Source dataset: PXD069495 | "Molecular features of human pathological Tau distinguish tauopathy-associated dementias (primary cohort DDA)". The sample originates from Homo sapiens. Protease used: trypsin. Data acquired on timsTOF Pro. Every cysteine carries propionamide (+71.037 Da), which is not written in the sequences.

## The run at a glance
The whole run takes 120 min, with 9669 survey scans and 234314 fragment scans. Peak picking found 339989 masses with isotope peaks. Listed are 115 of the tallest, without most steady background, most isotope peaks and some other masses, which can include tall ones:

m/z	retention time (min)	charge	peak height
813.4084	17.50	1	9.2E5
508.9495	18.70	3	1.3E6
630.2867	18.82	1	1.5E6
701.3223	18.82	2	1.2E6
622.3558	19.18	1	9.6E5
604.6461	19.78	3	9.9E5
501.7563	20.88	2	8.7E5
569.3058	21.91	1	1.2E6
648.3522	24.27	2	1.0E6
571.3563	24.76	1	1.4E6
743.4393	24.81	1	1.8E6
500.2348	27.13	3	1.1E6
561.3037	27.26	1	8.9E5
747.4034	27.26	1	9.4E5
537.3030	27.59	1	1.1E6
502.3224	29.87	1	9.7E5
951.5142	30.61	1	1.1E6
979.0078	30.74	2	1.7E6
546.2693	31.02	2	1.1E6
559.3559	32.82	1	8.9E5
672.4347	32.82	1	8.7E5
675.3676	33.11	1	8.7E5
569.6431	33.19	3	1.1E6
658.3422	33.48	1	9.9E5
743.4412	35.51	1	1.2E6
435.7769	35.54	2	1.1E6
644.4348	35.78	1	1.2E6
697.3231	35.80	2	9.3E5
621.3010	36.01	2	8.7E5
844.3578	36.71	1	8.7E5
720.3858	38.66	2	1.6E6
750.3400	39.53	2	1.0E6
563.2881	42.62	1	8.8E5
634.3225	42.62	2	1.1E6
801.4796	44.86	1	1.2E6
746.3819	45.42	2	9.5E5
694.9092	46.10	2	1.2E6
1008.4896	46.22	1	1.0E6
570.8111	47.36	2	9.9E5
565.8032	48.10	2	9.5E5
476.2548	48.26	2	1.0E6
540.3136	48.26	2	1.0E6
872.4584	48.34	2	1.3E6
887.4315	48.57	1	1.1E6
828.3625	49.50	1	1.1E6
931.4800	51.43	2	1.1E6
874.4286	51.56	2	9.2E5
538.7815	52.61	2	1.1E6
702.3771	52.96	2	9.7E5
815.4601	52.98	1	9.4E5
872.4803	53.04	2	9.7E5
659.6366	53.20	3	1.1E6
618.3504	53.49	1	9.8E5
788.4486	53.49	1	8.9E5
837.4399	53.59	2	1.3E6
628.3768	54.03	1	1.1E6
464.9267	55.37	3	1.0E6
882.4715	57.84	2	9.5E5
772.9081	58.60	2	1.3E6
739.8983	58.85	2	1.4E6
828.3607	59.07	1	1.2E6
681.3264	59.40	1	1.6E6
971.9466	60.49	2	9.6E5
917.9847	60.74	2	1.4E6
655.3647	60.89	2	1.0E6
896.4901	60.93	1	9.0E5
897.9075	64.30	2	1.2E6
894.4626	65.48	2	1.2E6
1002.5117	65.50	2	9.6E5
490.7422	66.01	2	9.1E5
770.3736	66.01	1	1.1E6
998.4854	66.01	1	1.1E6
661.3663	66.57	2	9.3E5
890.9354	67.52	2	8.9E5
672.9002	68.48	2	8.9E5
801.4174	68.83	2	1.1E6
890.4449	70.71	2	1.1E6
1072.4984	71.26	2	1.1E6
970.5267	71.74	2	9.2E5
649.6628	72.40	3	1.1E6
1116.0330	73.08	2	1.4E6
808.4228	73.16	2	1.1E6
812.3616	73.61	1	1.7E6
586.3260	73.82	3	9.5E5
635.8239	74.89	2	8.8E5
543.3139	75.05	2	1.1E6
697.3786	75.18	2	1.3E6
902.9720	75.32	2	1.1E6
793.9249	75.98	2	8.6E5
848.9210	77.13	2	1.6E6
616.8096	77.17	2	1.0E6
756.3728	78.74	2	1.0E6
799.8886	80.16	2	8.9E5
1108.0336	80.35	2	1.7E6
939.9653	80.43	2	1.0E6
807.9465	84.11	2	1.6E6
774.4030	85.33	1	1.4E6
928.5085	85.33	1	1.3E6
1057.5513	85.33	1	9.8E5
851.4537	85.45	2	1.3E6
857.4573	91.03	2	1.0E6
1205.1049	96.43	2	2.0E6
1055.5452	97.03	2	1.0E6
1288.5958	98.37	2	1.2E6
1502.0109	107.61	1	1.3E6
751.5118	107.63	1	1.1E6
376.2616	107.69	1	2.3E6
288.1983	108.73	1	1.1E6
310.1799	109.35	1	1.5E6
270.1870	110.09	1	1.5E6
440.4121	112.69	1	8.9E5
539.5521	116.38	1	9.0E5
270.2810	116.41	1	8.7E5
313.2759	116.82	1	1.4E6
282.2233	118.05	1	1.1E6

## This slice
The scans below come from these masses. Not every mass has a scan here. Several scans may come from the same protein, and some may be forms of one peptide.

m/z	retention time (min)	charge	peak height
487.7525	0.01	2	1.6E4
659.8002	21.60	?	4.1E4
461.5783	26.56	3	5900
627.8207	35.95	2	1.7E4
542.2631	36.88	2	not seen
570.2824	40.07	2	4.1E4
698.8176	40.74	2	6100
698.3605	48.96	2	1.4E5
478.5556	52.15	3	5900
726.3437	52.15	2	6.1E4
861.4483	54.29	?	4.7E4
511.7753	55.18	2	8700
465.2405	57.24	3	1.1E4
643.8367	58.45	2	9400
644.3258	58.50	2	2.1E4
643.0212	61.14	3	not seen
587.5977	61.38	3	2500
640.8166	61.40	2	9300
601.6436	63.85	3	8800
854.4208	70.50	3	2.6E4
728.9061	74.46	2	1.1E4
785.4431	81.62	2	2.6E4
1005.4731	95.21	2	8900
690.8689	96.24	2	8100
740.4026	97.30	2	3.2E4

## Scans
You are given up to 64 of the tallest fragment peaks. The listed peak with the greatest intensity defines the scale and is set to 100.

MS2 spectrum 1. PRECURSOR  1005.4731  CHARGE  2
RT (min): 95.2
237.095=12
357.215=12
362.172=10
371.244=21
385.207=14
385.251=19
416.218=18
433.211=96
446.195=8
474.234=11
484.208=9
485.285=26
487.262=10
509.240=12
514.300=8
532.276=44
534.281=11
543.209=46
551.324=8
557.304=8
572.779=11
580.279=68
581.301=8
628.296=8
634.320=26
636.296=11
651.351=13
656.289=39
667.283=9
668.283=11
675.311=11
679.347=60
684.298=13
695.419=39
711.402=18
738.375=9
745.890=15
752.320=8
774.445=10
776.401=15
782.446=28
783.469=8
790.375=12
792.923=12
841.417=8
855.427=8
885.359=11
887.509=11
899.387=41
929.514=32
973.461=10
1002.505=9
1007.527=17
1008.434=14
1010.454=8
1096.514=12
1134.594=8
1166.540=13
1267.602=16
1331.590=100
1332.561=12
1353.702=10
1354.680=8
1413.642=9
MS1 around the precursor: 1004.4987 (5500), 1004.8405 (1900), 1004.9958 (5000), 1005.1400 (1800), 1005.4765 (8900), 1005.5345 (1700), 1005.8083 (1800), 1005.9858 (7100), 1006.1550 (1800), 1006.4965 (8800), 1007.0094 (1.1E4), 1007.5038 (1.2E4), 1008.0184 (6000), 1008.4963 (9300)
Peptide call: AVDVFFPPEAQNDFPVAM[+15.9949] (prob. 0.80); else AVDVFFPPEAQNDFP[+15.9949]VAM (prob. 0.10)
The peaks do not settle the modification site.
Annotated peaks for the leading candidate: 1331.590 [y12+], 433.211 [y4+], 580.279 [y5+], 679.347 [b6+], 532.276 [b5+], 1267.602 [y12-CH4SO+], 776.401 [b7+], 385.207 [b4+], 1008.434 [y9+], 651.351 [a6+], 237.095 [y2+], 357.215 [a4+], 509.240 [int(DVFF)], 362.172 [int(DVF)], 1413.642 [b13-NH3+], 1002.505 [b9+], 855.427 [b8-H2O+]

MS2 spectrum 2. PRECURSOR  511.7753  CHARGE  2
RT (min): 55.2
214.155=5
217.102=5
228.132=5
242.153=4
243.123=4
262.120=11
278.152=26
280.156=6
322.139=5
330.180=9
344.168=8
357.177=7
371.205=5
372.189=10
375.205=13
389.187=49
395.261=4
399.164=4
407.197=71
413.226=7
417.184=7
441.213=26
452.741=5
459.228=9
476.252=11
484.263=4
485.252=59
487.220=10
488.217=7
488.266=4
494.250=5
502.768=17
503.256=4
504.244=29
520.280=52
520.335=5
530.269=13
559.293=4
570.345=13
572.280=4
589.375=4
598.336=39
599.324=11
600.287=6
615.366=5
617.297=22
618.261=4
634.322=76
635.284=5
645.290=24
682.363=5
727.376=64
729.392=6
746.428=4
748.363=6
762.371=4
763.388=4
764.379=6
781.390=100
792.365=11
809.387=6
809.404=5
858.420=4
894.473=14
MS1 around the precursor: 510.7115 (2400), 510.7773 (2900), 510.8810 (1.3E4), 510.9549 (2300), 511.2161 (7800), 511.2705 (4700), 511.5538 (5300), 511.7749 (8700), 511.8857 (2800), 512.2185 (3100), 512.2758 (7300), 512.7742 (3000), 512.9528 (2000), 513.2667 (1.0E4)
Peptide call: QIFNIEMK (prob. 0.99)
Annotated peaks: 781.390 [y6+], 634.322 [y5+], 407.197 [y3+], 727.376 [b6-H2O+], 485.252 [b4-H2O+], 520.280 [y4+], 389.187 [y3-H2O+], 598.336 [b5-H2O+], 504.244 [int(FNIE)], 278.152 [y2+], 617.297 [y5-NH3+], 502.768 [precursor-H2O++], 894.473 [y7+], 599.324 [b5-NH3+], 262.120 [int(FN)], 372.189 [b3-NH3+], 357.177 [int(NIE)], 488.217 [int(NIEM)], 228.132 [int(NI)], 214.155 [a2+], 371.205 [b3-H2O+], 242.153 [b2+], 763.388 [y6-H2O+], 503.256 [b4+], 858.420 [b7-H2O+]

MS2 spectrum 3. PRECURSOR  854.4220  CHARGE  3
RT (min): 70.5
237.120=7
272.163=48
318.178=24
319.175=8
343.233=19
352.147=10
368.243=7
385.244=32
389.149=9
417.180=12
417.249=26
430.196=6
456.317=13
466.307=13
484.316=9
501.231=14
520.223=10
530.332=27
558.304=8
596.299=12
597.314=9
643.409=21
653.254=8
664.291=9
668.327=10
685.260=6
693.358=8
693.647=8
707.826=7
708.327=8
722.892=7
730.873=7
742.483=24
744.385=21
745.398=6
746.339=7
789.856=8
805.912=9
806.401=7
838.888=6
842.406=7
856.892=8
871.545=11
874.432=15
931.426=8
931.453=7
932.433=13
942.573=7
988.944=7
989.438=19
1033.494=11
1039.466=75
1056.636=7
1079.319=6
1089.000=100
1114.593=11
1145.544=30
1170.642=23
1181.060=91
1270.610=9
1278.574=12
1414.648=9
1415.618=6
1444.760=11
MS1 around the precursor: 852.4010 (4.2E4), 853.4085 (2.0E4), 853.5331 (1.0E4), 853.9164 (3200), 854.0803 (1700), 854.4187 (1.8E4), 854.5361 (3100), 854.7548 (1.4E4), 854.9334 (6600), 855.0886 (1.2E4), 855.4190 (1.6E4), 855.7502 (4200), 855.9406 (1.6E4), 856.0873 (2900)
Peptide call: TVALVTDNAVYHWSMEGESQPVK (prob. 0.90)
Annotated peaks: 1089.000 [y19++], 1181.060 [y21++], 1039.466 [y18++], 272.163 [b3+], 385.244 [b4+], 1145.544 [y20++], 744.385 [y7+], 343.233 [y3+], 456.317 [a5+], 484.316 [b5+], 1414.648 [y12+], 931.426 [y16++], 708.327 [y12++ M+1], 707.826 [y12++], 988.944 [y17++], 430.196 [int(VTDN)], 838.888 [y14++]

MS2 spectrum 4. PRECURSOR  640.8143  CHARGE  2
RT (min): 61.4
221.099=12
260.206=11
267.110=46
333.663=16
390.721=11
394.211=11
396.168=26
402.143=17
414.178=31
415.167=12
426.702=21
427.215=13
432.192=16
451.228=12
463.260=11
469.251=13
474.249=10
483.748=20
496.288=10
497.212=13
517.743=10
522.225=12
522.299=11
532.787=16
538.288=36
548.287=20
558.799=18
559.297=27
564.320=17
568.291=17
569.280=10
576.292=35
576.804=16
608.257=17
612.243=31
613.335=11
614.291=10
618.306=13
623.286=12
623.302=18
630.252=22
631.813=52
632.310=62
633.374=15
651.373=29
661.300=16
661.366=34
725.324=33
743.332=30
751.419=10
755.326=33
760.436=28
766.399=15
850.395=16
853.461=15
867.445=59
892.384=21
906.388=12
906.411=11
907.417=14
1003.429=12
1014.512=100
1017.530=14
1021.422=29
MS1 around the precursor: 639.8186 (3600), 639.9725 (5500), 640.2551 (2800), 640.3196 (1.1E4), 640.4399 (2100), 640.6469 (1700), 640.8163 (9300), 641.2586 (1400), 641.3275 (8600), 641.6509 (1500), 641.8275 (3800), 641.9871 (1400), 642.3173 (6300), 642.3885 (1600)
Peptide call: EHFTDLYDIK (prob. 0.99)
Annotated peaks: 1014.512 [y8+], 632.310 [precursor-H2O++ M+1], 867.445 [y7+], 631.813 [precursor-H2O++], 267.110 [b2+], 538.288 [y4+], 576.292 [y9++], 725.324 [b6-H2O+], 414.178 [b3+], 612.243 [b5-H2O+], 743.332 [b6+], 1021.422 [b8+], 651.373 [y5+], 396.168 [b3-H2O+], 630.252 [b5+], 766.399 [y6+], 497.212 [b4-H2O+], 1003.429 [b8-H2O+], 906.411 [b7+]

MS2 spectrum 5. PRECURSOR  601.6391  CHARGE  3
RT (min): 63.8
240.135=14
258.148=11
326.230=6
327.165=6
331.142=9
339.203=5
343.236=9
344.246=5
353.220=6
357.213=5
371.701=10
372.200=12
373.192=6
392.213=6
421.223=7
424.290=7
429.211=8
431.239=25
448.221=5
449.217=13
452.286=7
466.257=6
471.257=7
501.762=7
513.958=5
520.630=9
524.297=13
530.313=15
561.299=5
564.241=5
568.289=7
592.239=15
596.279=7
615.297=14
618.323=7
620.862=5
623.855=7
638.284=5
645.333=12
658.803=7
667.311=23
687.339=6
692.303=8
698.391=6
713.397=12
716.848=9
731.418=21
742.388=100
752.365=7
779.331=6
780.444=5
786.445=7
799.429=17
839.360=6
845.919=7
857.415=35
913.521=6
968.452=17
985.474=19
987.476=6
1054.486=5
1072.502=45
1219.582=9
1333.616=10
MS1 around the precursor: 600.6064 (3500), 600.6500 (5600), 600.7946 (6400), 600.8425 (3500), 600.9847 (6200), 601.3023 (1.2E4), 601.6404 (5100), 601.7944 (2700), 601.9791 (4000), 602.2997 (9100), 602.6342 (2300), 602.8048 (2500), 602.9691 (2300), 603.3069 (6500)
Peptide call: LGSIVNFSQDPDVHFK (prob. 0.99)
Annotated peaks: 742.388 [y6+], 1072.502 [y9+], 857.415 [y7+], 431.239 [y3+], 667.311 [y11++], 731.418 [b7+], 985.474 [y8+], 968.452 [y8-NH3+], 530.313 [y4+], 240.135 [b3-H2O+], 449.217 [int(PDVH)], 645.333 [y5+], 713.397 [b7-H2O+], 258.148 [b3+], 1333.616 [y11+], 371.701 [y6++], 716.848 [y12++], 1219.582 [y10+], 429.211 [y7++], 658.803 [y11-NH3++], 452.286 [b5-H2O+], 596.279 [int(PDVHF)], 353.220 [b4-H2O+], 357.213 [int(GSIV)], 448.221 [int(VNFS)], 1054.486 [y9-H2O+]

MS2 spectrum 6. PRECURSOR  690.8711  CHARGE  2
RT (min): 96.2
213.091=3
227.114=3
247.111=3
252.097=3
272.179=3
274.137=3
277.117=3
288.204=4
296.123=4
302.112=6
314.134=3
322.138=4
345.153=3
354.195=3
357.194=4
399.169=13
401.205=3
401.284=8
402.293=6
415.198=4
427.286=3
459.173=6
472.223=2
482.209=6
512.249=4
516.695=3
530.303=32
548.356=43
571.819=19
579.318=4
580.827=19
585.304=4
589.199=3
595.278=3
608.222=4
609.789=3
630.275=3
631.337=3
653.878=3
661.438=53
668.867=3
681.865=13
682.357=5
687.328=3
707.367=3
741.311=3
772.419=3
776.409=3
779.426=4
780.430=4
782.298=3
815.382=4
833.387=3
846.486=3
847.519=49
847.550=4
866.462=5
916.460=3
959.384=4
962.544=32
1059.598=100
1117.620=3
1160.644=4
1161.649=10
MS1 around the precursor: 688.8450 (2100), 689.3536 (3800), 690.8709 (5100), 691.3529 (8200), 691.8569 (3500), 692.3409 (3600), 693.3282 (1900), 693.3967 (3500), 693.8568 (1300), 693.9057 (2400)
Peptide call: GYTPDWIFLLR (prob. 0.99)
Annotated peaks: 1059.598 [y8+], 661.438 [y5+], 847.519 [y6+], 548.356 [y4+], 530.303 [y8++], 962.544 [y7+], 571.819 [y9-H2O++], 580.827 [y9++], 681.865 [precursor-H2O++], 399.169 [int(PDW)], 401.284 [y3+], 302.112 [int(DW)], 682.357 [precursor-NH3++], 288.204 [y2+], 512.249 [int(PDWI)], 322.138 [b3+], 296.123 [int(TPD-H2O)], 1160.644 [y9+], 415.198 [int(DWI)], 314.134 [int(TPD)], 833.387 [b7+]

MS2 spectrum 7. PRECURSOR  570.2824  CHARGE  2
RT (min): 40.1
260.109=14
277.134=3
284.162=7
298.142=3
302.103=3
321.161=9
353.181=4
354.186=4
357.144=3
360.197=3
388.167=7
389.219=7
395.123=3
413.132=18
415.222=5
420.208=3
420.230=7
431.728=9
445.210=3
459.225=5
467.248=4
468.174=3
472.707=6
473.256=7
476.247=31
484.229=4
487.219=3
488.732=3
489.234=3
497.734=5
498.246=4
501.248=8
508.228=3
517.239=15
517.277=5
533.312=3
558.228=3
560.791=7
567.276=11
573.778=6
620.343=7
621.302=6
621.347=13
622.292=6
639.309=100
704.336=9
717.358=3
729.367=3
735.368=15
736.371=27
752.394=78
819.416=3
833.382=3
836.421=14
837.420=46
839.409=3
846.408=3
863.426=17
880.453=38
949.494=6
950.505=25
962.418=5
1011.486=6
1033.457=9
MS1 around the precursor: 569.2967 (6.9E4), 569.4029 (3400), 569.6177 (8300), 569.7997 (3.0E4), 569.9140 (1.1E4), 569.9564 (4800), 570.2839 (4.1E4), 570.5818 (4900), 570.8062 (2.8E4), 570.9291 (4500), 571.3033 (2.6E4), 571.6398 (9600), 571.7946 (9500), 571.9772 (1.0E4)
Peptide call: GAMQLYSVDR (prob. 0.99)
Annotated peaks: 639.309 [y5+], 752.394 [y6+], 880.453 [y7+], 476.247 [y4+], 863.426 [y7-NH3+], 735.368 [y6-NH3+], 260.109 [b3+], 431.728 [y7-H2O++], 501.248 [b5+], 473.256 [a5+], 388.167 [b4+], 389.219 [y3+], 621.302 [y5-H2O+], 1011.486 [y8+], 622.292 [y5-NH3+], 497.734 [y8-NH3++], 459.225 [y4-NH3+], 484.229 [b5-NH3+], 833.382 [b8-NH3+]

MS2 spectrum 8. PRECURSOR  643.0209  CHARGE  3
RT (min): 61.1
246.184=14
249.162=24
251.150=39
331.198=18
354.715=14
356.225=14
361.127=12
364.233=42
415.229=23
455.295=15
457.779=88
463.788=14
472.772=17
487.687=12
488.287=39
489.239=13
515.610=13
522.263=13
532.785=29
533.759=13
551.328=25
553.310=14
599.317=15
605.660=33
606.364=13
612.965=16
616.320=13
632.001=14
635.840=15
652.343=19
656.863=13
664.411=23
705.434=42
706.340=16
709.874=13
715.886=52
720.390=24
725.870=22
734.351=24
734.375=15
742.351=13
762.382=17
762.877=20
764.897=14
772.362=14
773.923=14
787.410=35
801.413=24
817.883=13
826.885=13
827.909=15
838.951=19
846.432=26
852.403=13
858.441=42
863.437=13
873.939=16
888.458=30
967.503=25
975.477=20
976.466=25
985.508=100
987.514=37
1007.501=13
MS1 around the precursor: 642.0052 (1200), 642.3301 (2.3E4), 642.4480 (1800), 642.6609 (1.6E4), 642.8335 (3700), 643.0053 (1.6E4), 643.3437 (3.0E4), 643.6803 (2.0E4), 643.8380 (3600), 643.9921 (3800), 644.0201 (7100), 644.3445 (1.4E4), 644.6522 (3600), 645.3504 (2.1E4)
Peptide call: LHIIEVGT[-18.0106]PPTGNQPFPK (prob. 0.80); else other (prob. 0.20)
Annotated peaks: 985.508 [y9+], 705.434 [b6+], 364.233 [b3+], 488.287 [y4+], 251.150 [b2+], 787.410 [y7+], 888.458 [y8+], 532.785 [y10-H2O++], 967.503 [y9-H2O+], 720.390 [b14++], 725.870 [y14++], 838.951 [y16++], 652.343 [y13-H2O++], 599.317 [y5-NH3+], 606.364 [b5+]

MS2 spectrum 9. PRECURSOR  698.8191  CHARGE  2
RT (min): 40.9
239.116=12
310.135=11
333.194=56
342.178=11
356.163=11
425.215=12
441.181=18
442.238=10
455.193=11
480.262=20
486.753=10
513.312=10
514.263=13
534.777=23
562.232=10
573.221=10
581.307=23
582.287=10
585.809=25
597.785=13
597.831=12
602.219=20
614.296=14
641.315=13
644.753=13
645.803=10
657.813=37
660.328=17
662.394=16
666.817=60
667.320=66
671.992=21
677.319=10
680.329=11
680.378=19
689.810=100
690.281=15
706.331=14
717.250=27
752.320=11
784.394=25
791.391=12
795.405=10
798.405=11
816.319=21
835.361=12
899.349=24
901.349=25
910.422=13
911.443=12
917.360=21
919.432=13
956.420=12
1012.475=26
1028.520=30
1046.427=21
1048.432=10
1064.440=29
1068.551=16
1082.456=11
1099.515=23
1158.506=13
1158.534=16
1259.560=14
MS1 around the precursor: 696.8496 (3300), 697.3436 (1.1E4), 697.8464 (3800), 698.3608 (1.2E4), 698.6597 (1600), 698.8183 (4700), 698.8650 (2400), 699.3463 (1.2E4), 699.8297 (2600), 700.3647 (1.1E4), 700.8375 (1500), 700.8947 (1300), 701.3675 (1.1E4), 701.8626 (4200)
Peptide call: HTM[+15.9949]TDDVTFWK (prob. 0.99)
Annotated peaks: 689.810 [precursor-H2O++], 667.320 [precursor-CH4SO++ M+1], 666.817 [precursor-CH4SO++], 333.194 [y2+], 1064.440 [b9+], 717.250 [b6+], 899.349 [b8-H2O+], 581.307 [y4+], 1046.427 [b9-H2O+], 816.319 [b7+], 917.360 [b8+], 480.262 [y3+], 602.219 [b5+], 680.378 [y5+], 1259.560 [y10+], 1158.506 [y9+], 910.422 [y7+], 239.116 [b2+], 752.320 [b7-CH4SO+], 795.405 [y6+]

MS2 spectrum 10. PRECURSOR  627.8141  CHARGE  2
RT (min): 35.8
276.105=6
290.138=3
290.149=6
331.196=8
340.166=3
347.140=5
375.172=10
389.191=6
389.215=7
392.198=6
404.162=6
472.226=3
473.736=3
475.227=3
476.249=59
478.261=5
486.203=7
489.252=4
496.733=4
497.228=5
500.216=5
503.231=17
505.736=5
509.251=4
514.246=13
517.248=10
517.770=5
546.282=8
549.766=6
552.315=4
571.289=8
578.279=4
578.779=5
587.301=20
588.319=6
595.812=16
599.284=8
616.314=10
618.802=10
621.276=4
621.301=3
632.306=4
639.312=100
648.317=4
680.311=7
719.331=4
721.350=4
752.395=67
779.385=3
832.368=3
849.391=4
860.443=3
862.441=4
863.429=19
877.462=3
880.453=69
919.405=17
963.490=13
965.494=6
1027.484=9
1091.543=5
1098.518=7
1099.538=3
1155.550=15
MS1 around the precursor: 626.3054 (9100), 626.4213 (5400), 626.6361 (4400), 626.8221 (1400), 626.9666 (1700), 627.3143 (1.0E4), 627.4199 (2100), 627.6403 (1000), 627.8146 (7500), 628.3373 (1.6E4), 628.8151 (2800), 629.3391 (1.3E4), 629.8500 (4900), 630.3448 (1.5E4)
Relative to scan 7, this peptide measures about 115.06 Da heavier. The peaks in common include that scan's y3+, y4+, y5+, y6+ and y7+. Moved by the same mass: that scan's b3+ to 375.172 (b4+ here), b4+ to 503.231 (b5+ here), b5+ to 616.314 (b6+ here).
Peptide call: VGAM[+15.9949]QLYSVDR (prob. 0.99)
Annotated peaks: 639.312 [y5+], 880.453 [y7+], 752.395 [y6+], 476.249 [y4+], 863.429 [y7-NH3+], 503.231 [b5+], 595.812 [precursor-CH4SO++], 1155.550 [y10+], 514.246 [y8++], 963.490 [y8-CH4SO+], 375.172 [b4+], 616.314 [b6+], 618.802 [precursor-H2O++], 1027.484 [y8+], 599.284 [b6-NH3+], 546.282 [y10-CH4SO++], 1098.518 [y9+], 486.203 [b5-NH3+], 389.215 [y3+], 290.149 [y2+], 588.319 [a6+], 965.494 [b9+], 404.162 [int(GAM[+15.9949]Q)], 549.766 [y9++], 276.105 [int(M[+15.9949]Q)], 505.736 [y8-NH3++], 578.779 [y10++ M+1], 347.140 [int(AM[+15.9949]Q)], 517.770 [y9-CH4SO++], 862.441 [y7-H2O+], 578.279 [y10++], 552.315 [b6-CH4SO+], 849.391 [b8-NH3+], 779.385 [b7+], 621.301 [y5-H2O+]

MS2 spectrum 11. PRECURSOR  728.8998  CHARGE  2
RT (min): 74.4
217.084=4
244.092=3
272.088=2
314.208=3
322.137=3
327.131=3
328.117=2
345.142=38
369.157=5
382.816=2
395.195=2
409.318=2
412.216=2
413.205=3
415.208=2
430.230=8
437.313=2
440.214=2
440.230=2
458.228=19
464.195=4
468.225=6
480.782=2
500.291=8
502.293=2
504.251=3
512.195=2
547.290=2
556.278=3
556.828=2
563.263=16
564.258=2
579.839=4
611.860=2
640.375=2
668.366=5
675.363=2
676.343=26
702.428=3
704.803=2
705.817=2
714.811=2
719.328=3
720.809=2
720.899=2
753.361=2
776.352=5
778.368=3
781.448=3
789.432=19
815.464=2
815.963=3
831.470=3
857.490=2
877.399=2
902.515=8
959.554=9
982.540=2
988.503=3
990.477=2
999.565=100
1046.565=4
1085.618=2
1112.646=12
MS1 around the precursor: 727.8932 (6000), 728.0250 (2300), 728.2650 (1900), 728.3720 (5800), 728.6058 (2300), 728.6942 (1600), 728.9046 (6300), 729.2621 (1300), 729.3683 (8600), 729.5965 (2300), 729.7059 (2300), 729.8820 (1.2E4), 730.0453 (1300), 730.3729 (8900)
Peptide call: TDQLPLIIVCDR (prob. 0.99)
Annotated peaks: 999.565 [y8+], 345.142 [b3+], 676.343 [y5+], 789.432 [y6+], 458.228 [b4+], 563.263 [y4+], 1112.646 [y9+], 500.291 [y8++], 902.515 [y7+], 430.230 [a4+], 668.366 [b6+], 217.084 [b2+], 464.195 [y3+], 781.448 [b7+], 244.092 [int(DQ)], 327.131 [b3-H2O+], 982.540 [y8-NH3+], 556.828 [y9++], 437.313 [int(LPLI)], 328.117 [b3-NH3+], 440.214 [b4-H2O+], 611.860 [y10-H2O++]

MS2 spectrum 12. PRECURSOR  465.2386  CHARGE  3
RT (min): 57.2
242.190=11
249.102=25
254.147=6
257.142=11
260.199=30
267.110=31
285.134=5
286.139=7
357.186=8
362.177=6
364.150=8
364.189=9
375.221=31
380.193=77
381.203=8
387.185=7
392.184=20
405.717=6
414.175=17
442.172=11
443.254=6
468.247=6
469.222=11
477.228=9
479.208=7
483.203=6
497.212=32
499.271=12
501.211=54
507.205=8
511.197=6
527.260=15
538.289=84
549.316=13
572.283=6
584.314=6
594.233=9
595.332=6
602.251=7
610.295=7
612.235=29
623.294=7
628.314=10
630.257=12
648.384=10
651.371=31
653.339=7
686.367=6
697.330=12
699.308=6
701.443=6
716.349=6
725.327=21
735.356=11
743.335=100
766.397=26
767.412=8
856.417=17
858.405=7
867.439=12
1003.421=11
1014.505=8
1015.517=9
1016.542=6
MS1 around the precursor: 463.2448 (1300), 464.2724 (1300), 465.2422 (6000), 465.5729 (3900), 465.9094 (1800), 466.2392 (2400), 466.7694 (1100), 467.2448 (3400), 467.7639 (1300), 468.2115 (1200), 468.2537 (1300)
Against scan 4, this peptide measures about 113.08 Da heavier. Shared peaks include that scan's y4+, y5+, y6+, y7+ and y8+. Shifted by that mass: that scan's b2+ to 380.193 (b3+ here), b3+ to 527.260 (b4+ here), b5+ to 743.335 (b6+ here), b6+ to 856.417 (b7+ here).
Peptide call: LEHFTDLYDIK (prob. 0.99)
Annotated peaks: 743.335 [b6+], 538.289 [y4+], 380.193 [b3+], 501.211 [int(HFTD)], 375.221 [y3+], 267.110 [int(EH)], 651.371 [y5+], 260.199 [y2+], 766.397 [y6+], 725.327 [b6-H2O+], 392.184 [int(DLY)], 414.175 [int(EHF)], 856.417 [b7+], 527.260 [b4+], 867.439 [y7+], 628.314 [b5+], 1015.517 [y8+ M+1], 1014.505 [y8+], 507.205 [int(DLYD)], 364.150 [int(FTD)], 610.295 [b5-H2O+], 362.177 [b3-H2O+], 285.134 [int(HF)]

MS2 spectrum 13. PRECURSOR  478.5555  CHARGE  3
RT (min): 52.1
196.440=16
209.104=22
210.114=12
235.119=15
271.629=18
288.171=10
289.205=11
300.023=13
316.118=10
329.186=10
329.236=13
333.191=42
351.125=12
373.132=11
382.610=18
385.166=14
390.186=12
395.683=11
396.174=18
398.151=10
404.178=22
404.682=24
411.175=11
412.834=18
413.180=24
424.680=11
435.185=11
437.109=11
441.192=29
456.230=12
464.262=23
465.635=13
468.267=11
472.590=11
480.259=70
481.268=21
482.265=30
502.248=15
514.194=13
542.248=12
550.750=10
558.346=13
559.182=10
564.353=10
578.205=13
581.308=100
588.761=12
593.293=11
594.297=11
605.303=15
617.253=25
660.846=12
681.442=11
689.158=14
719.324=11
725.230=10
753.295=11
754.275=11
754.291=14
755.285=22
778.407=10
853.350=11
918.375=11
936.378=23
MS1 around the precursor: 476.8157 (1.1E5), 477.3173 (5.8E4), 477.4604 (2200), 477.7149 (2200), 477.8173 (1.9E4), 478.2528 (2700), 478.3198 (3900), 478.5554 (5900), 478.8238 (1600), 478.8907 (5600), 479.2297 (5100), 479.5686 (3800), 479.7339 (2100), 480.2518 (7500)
Peptide call: AHTMT[-18.0106]DDVTFWK (prob. 0.30); else AHTMTD[-18.0106]DVTFWK (prob. 0.25); else AHTMTDD[-18.0106]VTFWK (prob. 0.25); else other (prob. 0.20)
The peaks do not settle the modification site.
Annotated peaks for the leading candidate: 581.308 [y4+], 480.259 [y3+], 333.191 [y2+], 441.192 [b4+], 936.378 [b9-H2O+], 209.104 [b2+], 853.350 [b8+], 754.275 [b7+]

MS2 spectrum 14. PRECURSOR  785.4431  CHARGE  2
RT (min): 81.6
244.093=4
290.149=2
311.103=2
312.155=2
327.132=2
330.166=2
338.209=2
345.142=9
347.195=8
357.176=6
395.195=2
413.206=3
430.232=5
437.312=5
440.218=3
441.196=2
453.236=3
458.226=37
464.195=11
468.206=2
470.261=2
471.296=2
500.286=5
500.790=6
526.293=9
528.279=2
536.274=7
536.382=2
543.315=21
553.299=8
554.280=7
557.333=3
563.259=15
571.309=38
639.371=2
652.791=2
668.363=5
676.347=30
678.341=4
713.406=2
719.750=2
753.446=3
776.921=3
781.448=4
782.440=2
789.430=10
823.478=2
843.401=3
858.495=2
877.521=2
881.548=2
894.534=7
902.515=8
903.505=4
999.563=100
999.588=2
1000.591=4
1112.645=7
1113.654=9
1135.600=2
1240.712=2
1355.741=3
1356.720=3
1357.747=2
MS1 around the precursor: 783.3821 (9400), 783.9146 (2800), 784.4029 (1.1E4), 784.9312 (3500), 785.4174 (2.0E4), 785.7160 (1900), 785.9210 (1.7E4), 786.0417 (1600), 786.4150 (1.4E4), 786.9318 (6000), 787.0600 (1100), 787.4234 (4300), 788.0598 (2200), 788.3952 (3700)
Relative to scan 11, this peptide measures about 113.09 Da heavier. Shared peaks include that scan's y3+, y4+, y5+, y6+, y7+, y8+, y8++ and y9+. Shifted by that mass: that scan's b2+ to 330.166 (b3+ here), b3+ to 458.226 (b4+ here), b4+ to 571.309 (b5+ here), b6+ to 781.448 (b7+ here), b7+ to 894.534 (b8+ here).
Peptide call: LTDQLPLIIVCDR (prob. 0.99)
Annotated peaks: 999.563 [y8+], 571.309 [b5+], 458.226 [b4+], 676.347 [y5+], 543.315 [a5+], 563.259 [y4+], 464.195 [y3+], 789.430 [y6+], 345.142 [int(TDQ)], 1113.654 [y9+ M+1], 902.515 [y7+], 553.299 [b5-H2O+], 1112.645 [y9+], 894.534 [b8+], 554.280 [b5-NH3+], 357.176 [int(DQL)], 500.790 [y8++ M+1], 430.232 [a4+], 668.363 [b6+], 500.286 [y8++], 437.312 [int(LPLI)], 244.093 [int(DQ)], 781.448 [b7+], 440.218 [b4-H2O+], 776.921 [precursor-NH3++], 1355.741 [y11+], 536.382 [int(PLIIV)], 327.132 [int(TDQ-H2O)], 330.166 [b3+], 1240.712 [y10+], 312.155 [b3-H2O+], 441.196 [b4-NH3+], 290.149 [y2+]

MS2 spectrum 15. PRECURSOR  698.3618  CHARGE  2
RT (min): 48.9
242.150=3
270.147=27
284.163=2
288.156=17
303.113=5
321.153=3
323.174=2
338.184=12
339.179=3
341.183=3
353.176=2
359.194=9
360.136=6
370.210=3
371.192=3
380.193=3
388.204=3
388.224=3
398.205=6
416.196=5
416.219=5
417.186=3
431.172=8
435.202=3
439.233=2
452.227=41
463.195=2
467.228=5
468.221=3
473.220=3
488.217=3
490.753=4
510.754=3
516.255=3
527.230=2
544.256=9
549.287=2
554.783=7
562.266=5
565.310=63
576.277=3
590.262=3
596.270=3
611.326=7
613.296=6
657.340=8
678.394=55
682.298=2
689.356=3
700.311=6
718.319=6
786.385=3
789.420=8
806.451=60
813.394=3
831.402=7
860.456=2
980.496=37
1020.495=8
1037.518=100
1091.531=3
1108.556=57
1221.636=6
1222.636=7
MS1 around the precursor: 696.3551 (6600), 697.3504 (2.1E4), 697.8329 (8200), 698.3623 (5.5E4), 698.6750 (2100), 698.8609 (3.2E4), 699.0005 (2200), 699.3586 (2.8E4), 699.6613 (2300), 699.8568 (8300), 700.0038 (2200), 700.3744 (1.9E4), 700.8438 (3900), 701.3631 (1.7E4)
Peptide call: SSLAGCQIINYR (prob. 0.99)
Annotated peaks: 1037.518 [y8+], 565.310 [y4+], 806.451 [y6+], 1108.556 [y9+], 678.394 [y5+], 452.227 [y3+], 980.496 [y7+], 270.147 [b3-H2O+], 288.156 [b3+], 338.184 [y2+], 359.194 [b4+], 789.420 [y6-NH3+], 1020.495 [y8-NH3+], 431.172 [int(AGCQ)], 831.402 [b8+], 554.783 [y9++], 611.326 [y10++], 1222.636 [y10+ M+1], 718.319 [b7+], 398.205 [b5-H2O+], 360.136 [int(GCQ)], 1221.636 [y10+], 700.311 [b7-H2O+], 416.196 [int(CQI)], 416.219 [b5+], 303.113 [int(CQ)], 562.266 [a6+], 490.753 [y7++], 435.202 [y3-NH3+], 813.394 [b8-H2O+], 473.220 [int(GCQI)], 341.183 [b4-H2O+], 242.150 [int(QI)], 321.153 [y2-NH3+], 1091.531 [y9-NH3+], 590.262 [b6+], 510.754 [y8-NH3++], 689.356 [precursor-H2O++]

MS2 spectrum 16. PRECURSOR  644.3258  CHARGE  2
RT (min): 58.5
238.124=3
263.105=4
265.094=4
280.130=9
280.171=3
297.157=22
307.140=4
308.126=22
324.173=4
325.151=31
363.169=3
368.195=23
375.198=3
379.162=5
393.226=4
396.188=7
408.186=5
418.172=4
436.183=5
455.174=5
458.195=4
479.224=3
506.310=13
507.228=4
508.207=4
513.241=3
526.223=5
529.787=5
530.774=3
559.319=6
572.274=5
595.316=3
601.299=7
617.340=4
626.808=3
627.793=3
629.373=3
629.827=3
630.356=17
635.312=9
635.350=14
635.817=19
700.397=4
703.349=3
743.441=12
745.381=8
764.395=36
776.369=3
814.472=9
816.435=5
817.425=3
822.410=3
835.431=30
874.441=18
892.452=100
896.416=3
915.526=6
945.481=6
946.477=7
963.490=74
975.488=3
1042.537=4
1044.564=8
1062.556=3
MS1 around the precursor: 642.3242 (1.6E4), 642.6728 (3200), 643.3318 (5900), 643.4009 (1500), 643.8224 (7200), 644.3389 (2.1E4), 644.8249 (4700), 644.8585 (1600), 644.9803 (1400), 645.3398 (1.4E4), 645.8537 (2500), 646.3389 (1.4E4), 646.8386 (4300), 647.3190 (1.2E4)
Peptide call: NN[-17.0265]LAGAEELFAR (prob. 0.35); else N[-17.0265]NLAGAEELFAR (prob. 0.35); else other (prob. 0.30)
The peaks do not settle the modification site.
Annotated peaks for the leading candidate: 892.452 [y8+], 963.490 [y9+], 764.395 [y6+], 325.151 [b3+], 835.431 [y7+], 368.195 [a4+], 297.157 [a3+], 308.126 [b3-NH3+], 874.441 [y8-H2O+], 635.350 [y5+], 506.310 [y4+], 635.312 [precursor-H2O++], 396.188 [b4+], 945.481 [y9-H2O+], 436.183 [b5-NH3+], 379.162 [b4-NH3+], 529.787 [y10-H2O++], 617.340 [y5-H2O+], 393.226 [y3+], 307.140 [b3-H2O+], 817.425 [y7-H2O+]

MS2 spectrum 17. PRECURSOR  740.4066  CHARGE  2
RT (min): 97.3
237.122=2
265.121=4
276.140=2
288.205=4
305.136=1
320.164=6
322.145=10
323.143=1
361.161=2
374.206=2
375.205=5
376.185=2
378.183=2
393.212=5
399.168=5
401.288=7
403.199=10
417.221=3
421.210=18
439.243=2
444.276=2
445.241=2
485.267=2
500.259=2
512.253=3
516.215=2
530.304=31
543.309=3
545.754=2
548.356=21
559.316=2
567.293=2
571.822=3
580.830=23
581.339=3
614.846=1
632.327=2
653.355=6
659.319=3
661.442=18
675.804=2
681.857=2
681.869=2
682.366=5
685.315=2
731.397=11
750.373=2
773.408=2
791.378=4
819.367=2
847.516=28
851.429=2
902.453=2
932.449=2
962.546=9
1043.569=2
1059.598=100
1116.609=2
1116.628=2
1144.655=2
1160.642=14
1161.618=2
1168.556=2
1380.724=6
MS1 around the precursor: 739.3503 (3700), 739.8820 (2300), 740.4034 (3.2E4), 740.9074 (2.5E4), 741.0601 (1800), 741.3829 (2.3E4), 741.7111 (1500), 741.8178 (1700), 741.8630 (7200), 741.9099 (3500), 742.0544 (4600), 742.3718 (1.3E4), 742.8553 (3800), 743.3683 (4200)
Against scan 6, the neutral mass is about 99.07 Da heavier. Shared peaks include scan 6's y4+, y5+, y6+, y7+, y8+, y8++, y9+ and y9++. Moved by the same mass: that scan's b3+ to 421.210 (b4+ here), b7+ to 932.449 (b8+ here).
Peptide call: VGYTPDWIFLLR (prob. 0.99)
Annotated peaks: 1059.598 [y8+], 530.304 [y8++], 847.516 [y6+], 580.830 [y9++], 548.356 [y4+], 661.442 [y5+], 421.210 [b4+], 1160.642 [y9+], 731.397 [precursor-H2O++], 403.199 [b4-H2O+], 962.546 [y7+], 401.288 [y3+], 653.355 [y10-H2O++], 320.164 [b3+], 1380.724 [y11+], 393.212 [a4+], 682.366 [y11-NH3++], 399.168 [int(PDW)], 265.121 [int(YT)], 288.205 [y2+], 791.378 [a7+], 512.253 [int(PDWI)], 659.319 [int(PDWIF)], 571.822 [y9-H2O++], 819.367 [b7+], 237.122 [int(YT-CO)], 932.449 [b8+], 681.869 [y11-H2O++], 500.259 [b5-H2O+]

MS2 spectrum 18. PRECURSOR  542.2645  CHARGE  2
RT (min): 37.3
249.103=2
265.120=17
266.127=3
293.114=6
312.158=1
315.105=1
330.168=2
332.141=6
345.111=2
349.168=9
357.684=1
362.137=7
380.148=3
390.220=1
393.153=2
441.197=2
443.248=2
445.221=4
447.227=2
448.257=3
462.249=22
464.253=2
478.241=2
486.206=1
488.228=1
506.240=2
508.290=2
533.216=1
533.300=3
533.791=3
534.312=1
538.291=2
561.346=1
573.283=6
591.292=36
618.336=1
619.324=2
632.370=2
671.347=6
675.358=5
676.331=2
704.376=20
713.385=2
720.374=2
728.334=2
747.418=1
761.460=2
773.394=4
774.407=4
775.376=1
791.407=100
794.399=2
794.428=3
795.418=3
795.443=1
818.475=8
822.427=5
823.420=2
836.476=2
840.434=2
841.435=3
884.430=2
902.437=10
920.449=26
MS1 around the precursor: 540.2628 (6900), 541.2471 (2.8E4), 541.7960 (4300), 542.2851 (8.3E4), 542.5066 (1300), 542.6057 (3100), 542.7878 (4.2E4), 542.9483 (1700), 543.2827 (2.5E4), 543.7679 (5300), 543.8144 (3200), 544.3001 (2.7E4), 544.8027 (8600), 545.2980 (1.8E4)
Peptide call: YESLELCR (prob. 0.99)
Annotated peaks: 791.407 [y6+], 591.292 [y4+], 920.449 [y7+], 462.249 [y3+], 704.376 [y5+], 265.120 [a2+], 902.437 [y7-H2O+], 349.168 [y2+], 362.137 [b3-H2O+], 332.141 [y2-NH3+], 293.114 [b2+], 573.283 [y4-H2O+], 445.221 [y3-NH3+], 773.394 [y6-H2O+], 380.148 [b3+], 330.168 [int(ESL)], 443.248 [int(SLEL)], 312.158 [int(ESL-H2O)]

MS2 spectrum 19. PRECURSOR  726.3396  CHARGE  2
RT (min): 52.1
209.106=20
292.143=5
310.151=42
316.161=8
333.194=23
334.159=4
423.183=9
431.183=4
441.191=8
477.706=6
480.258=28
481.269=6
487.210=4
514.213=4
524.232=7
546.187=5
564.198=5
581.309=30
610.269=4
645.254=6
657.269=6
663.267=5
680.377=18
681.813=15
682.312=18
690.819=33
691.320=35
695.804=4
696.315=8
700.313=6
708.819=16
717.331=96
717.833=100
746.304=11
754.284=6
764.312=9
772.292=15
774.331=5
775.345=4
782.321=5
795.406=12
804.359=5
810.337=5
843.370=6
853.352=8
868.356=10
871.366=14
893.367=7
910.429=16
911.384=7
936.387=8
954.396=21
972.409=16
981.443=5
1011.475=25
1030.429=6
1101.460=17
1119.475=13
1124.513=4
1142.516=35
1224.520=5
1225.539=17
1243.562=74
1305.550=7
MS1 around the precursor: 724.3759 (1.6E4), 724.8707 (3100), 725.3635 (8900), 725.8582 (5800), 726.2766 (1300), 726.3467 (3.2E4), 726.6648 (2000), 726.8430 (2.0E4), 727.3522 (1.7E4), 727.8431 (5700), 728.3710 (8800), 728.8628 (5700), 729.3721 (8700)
Against scan 9, the neutral mass is about 55.04 Da heavier. The peaks in common include that scan's y2+, y3+, y4+, y5+, y6+ and y7+. Moved by the same mass: scan 9's b5+ to 657.269 (b6+ here), b6+ to 772.292 (b7+ here), b7+ to 871.366 (b8+ here), b8+ to 972.409 (b9+ here), b9+ to 1119.475 (b10+ here).
Peptide call: AHTMTDDVTFWK (prob. 0.99)
Annotated peaks: 717.833 [precursor-NH3++], 717.331 [precursor-H2O++], 1243.562 [y10+], 310.151 [b3+], 1142.516 [y9+], 691.320 [y11++ M+1], 690.819 [y11++], 581.309 [y4+], 480.258 [y3+], 1011.475 [y8+], 333.194 [y2+], 954.396 [b9-H2O+], 209.106 [b2+], 680.377 [y5+], 682.312 [y11-NH3++], 1101.460 [b10-H2O+], 1225.539 [y10-H2O+], 910.429 [y7+], 972.409 [b9+], 681.813 [y11-H2O++], 772.292 [b7+], 871.366 [b8+], 1119.475 [b10+], 795.406 [y6+], 423.183 [b4-H2O+], 441.191 [b4+], 853.352 [b8-H2O+], 316.161 [y2-NH3+], 1305.550 [b11+], 524.232 [b5-H2O+], 657.269 [b6+], 843.370 [a8+], 754.284 [b7-H2O+], 477.706 [b9-H2O++], 292.143 [b3-H2O+], 1124.513 [y9-H2O+]
Likely interfering peptide: LINEIEEMGGM[+15.9949]AK (2+), giving 610.269 [y6+], 868.356 [y8+], 981.443 [y9+], 1224.520 [y11+]

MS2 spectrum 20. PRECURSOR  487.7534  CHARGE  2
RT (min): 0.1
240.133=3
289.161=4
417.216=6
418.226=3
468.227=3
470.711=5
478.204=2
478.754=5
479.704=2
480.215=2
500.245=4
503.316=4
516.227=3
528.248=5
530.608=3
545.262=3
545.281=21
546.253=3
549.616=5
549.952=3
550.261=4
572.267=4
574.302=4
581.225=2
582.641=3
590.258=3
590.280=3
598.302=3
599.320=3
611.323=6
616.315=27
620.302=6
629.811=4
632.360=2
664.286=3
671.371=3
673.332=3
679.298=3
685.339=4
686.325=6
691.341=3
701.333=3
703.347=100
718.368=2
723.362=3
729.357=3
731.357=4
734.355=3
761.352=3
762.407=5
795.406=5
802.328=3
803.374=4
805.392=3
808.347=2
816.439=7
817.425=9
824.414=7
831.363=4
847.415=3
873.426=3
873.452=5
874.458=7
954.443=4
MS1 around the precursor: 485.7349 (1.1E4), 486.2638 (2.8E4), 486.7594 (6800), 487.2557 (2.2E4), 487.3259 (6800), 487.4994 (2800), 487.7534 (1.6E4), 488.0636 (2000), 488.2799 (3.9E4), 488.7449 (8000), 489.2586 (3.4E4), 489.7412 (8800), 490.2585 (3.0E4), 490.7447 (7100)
Peptide call: TGISAQQNR (prob. 0.99)
Annotated peaks: 703.347 [y6+], 616.315 [y5+], 545.281 [y4+], 816.439 [y7+], 417.216 [y3+], 686.325 [y6-NH3+], 873.452 [y8+], 528.248 [y4-NH3+], 478.754 [precursor-H2O++], 289.161 [y2+], 685.339 [y6-H2O+]

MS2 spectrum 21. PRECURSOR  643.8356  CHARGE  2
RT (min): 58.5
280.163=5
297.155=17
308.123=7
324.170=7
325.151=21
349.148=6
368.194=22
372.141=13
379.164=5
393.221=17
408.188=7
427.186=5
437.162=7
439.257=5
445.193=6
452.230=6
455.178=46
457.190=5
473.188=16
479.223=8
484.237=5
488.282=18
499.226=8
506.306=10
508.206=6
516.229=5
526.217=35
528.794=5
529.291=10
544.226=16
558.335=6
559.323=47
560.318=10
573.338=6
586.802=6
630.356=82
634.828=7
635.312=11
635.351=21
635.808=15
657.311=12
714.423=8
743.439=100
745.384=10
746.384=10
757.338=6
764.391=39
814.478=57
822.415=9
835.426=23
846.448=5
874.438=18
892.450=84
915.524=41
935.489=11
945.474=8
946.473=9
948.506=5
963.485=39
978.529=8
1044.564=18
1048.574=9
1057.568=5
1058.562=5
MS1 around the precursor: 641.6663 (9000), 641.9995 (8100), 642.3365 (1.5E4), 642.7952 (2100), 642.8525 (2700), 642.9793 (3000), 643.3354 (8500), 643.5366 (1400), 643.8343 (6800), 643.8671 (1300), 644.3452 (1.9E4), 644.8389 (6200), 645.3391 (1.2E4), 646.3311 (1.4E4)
Peptide call: unknown

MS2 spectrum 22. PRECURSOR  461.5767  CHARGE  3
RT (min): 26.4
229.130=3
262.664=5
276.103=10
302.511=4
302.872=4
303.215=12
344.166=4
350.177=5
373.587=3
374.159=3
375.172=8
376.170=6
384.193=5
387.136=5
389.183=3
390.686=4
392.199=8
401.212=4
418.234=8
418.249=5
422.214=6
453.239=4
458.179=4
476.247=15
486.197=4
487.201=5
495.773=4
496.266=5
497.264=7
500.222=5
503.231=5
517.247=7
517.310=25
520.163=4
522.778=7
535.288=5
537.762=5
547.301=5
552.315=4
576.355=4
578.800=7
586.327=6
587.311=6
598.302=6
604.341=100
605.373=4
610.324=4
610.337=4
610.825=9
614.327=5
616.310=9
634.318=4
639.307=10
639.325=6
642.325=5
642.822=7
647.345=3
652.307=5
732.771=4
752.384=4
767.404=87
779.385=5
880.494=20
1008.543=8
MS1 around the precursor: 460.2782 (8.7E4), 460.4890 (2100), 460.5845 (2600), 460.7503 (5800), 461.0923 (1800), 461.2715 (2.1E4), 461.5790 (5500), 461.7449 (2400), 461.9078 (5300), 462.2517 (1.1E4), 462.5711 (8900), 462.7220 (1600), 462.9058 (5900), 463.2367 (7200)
Compared with scan 10, this peptide measures about 128.09 Da heavier. Recurring here: that scan's b4+, b5+, b6+ and b7+. Shifted by that mass: that scan's y2+ to 418.234 (y3+ here), y3+ to 517.310 (y4+ here), y4+ to 604.341 (y5+ here), y5+ to 767.404 (y6+ here), y6+ to 880.494 (y7+ here).
Peptide call: VGAM[+15.9949]QLYSVDRK (prob. 0.99)
Annotated peaks: 604.341 [y5+], 767.404 [y6+], 517.310 [y4+], 880.494 [y7+], 303.215 [y2+], 276.103 [int(M[+15.9949]Q)], 616.310 [b6+], 375.172 [b4+], 418.234 [y3+], 1008.543 [y8+], 642.822 [y11++ M+1], 587.311 [y5-NH3+], 586.327 [y5-H2O+], 598.302 [b6-H2O+], 503.231 [b5+], 642.325 [y11++], 496.266 [y8-NH3++], 779.385 [b7+], 610.324 [y11-CH4SO++], 486.197 [b5-NH3+], 495.773 [y8-H2O++], 401.212 [y3-NH3+], 552.315 [b6-CH4SO+], 389.183 [int(M[+15.9949]QL)]

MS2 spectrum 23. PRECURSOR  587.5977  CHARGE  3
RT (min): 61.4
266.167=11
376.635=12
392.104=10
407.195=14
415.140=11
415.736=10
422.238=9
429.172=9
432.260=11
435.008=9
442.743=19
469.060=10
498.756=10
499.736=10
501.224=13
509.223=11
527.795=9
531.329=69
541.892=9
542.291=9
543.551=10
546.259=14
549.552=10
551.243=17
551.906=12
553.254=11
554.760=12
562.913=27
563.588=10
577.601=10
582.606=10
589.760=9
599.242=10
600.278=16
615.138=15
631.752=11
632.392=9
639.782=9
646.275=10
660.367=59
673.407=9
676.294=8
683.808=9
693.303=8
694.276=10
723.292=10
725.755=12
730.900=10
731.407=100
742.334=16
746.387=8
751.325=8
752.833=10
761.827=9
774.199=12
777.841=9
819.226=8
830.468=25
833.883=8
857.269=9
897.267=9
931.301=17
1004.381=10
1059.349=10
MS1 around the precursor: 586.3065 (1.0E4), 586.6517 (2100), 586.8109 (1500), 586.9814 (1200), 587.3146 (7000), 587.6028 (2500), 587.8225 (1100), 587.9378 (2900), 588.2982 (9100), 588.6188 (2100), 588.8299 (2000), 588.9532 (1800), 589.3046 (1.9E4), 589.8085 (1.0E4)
Peptide call: GQFSTDELVAEVEKR and an iron(III) ion in place of three protons (+52.911 Da), position not fixed by the fragments (prob. 0.40); else other (prob. 0.60)
Annotated peaks: 731.407 [y6+], 531.329 [y4+], 660.367 [y5+], 830.468 [y7+], 931.301 [b8+], 266.167 [y4++], 432.260 [y3+], 415.736 [y7++]

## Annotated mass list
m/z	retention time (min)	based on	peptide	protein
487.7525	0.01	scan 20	TGISAQQNR	CLTC
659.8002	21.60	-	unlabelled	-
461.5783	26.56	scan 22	VGAM[+15.9949]QLYSVDRK	CLTC (or a close relative)
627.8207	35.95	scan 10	VGAM[+15.9949]QLYSVDR	CLTC (or a close relative)
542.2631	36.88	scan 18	YESLELCR	CLTC
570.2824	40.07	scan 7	GAMQLYSVDR	CLTC (or a close relative)
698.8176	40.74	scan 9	HTM[+15.9949]TDDVTFWK	CLTC
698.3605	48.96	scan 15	SSLAGCQIINYR	CLTC
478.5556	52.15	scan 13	AHTMT[-18.0106]DDVTFWK (site uncertain)	CLTC
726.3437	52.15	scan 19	AHTMTDDVTFWK	CLTC
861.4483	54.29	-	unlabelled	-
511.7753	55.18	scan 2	QIFNIEMK	CLTC (or a close relative)
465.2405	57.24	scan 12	LEHFTDLYDIK	CLTC
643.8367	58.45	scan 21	unlabelled	-
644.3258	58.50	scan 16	NN[-17.0265]LAGAEELFAR (only a guess)	CLTC, if the peptide is right
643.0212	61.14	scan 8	LHIIEVGT[-18.0106]PPTGNQPFPK (uncertain)	CLTC, if the peptide is right
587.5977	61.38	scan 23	GQFSTDELVAEVEKR with an iron(III) ion in place of three protons (+52.911 Da); the site is not settled (only a guess)	CLTC (or a close relative), if the peptide is right
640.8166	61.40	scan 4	EHFTDLYDIK	CLTC
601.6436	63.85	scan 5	LGSIVNFSQDPDVHFK	CLTC
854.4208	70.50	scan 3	TVALVTDNAVYHWSMEGESQPVK	CLTC
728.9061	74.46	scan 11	TDQLPLIIVCDR	CLTC (or a close relative)
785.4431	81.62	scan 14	LTDQLPLIIVCDR	CLTC (or a close relative)
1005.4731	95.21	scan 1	AVDVFFPPEAQNDFPVAM[+15.9949] (site uncertain)	CLTC (or a close relative)
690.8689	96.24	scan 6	GYTPDWIFLLR	CLTC (or a close relative)
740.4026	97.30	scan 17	VGYTPDWIFLLR	CLTC (or a close relative)

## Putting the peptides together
- Scans 1, 2, 3, 4, 5, 6, 7, 9, 10, 11, 12, 13, 14, 15, 17, 18, 19, 20 and 22: 18 peptides of Clathrin heavy chain 1 (CLTC, Q00610). These scans cover residues 89-96, 101-112, 118-140, 146-157, 168-176, 178-189, 247-264, 430-437, 508-519, 627-637, 715-730 and 768-780 of its 1675 residues. 9 of the peptides could also come from a close relative. Scans 8, 16 and 23 may belong here too.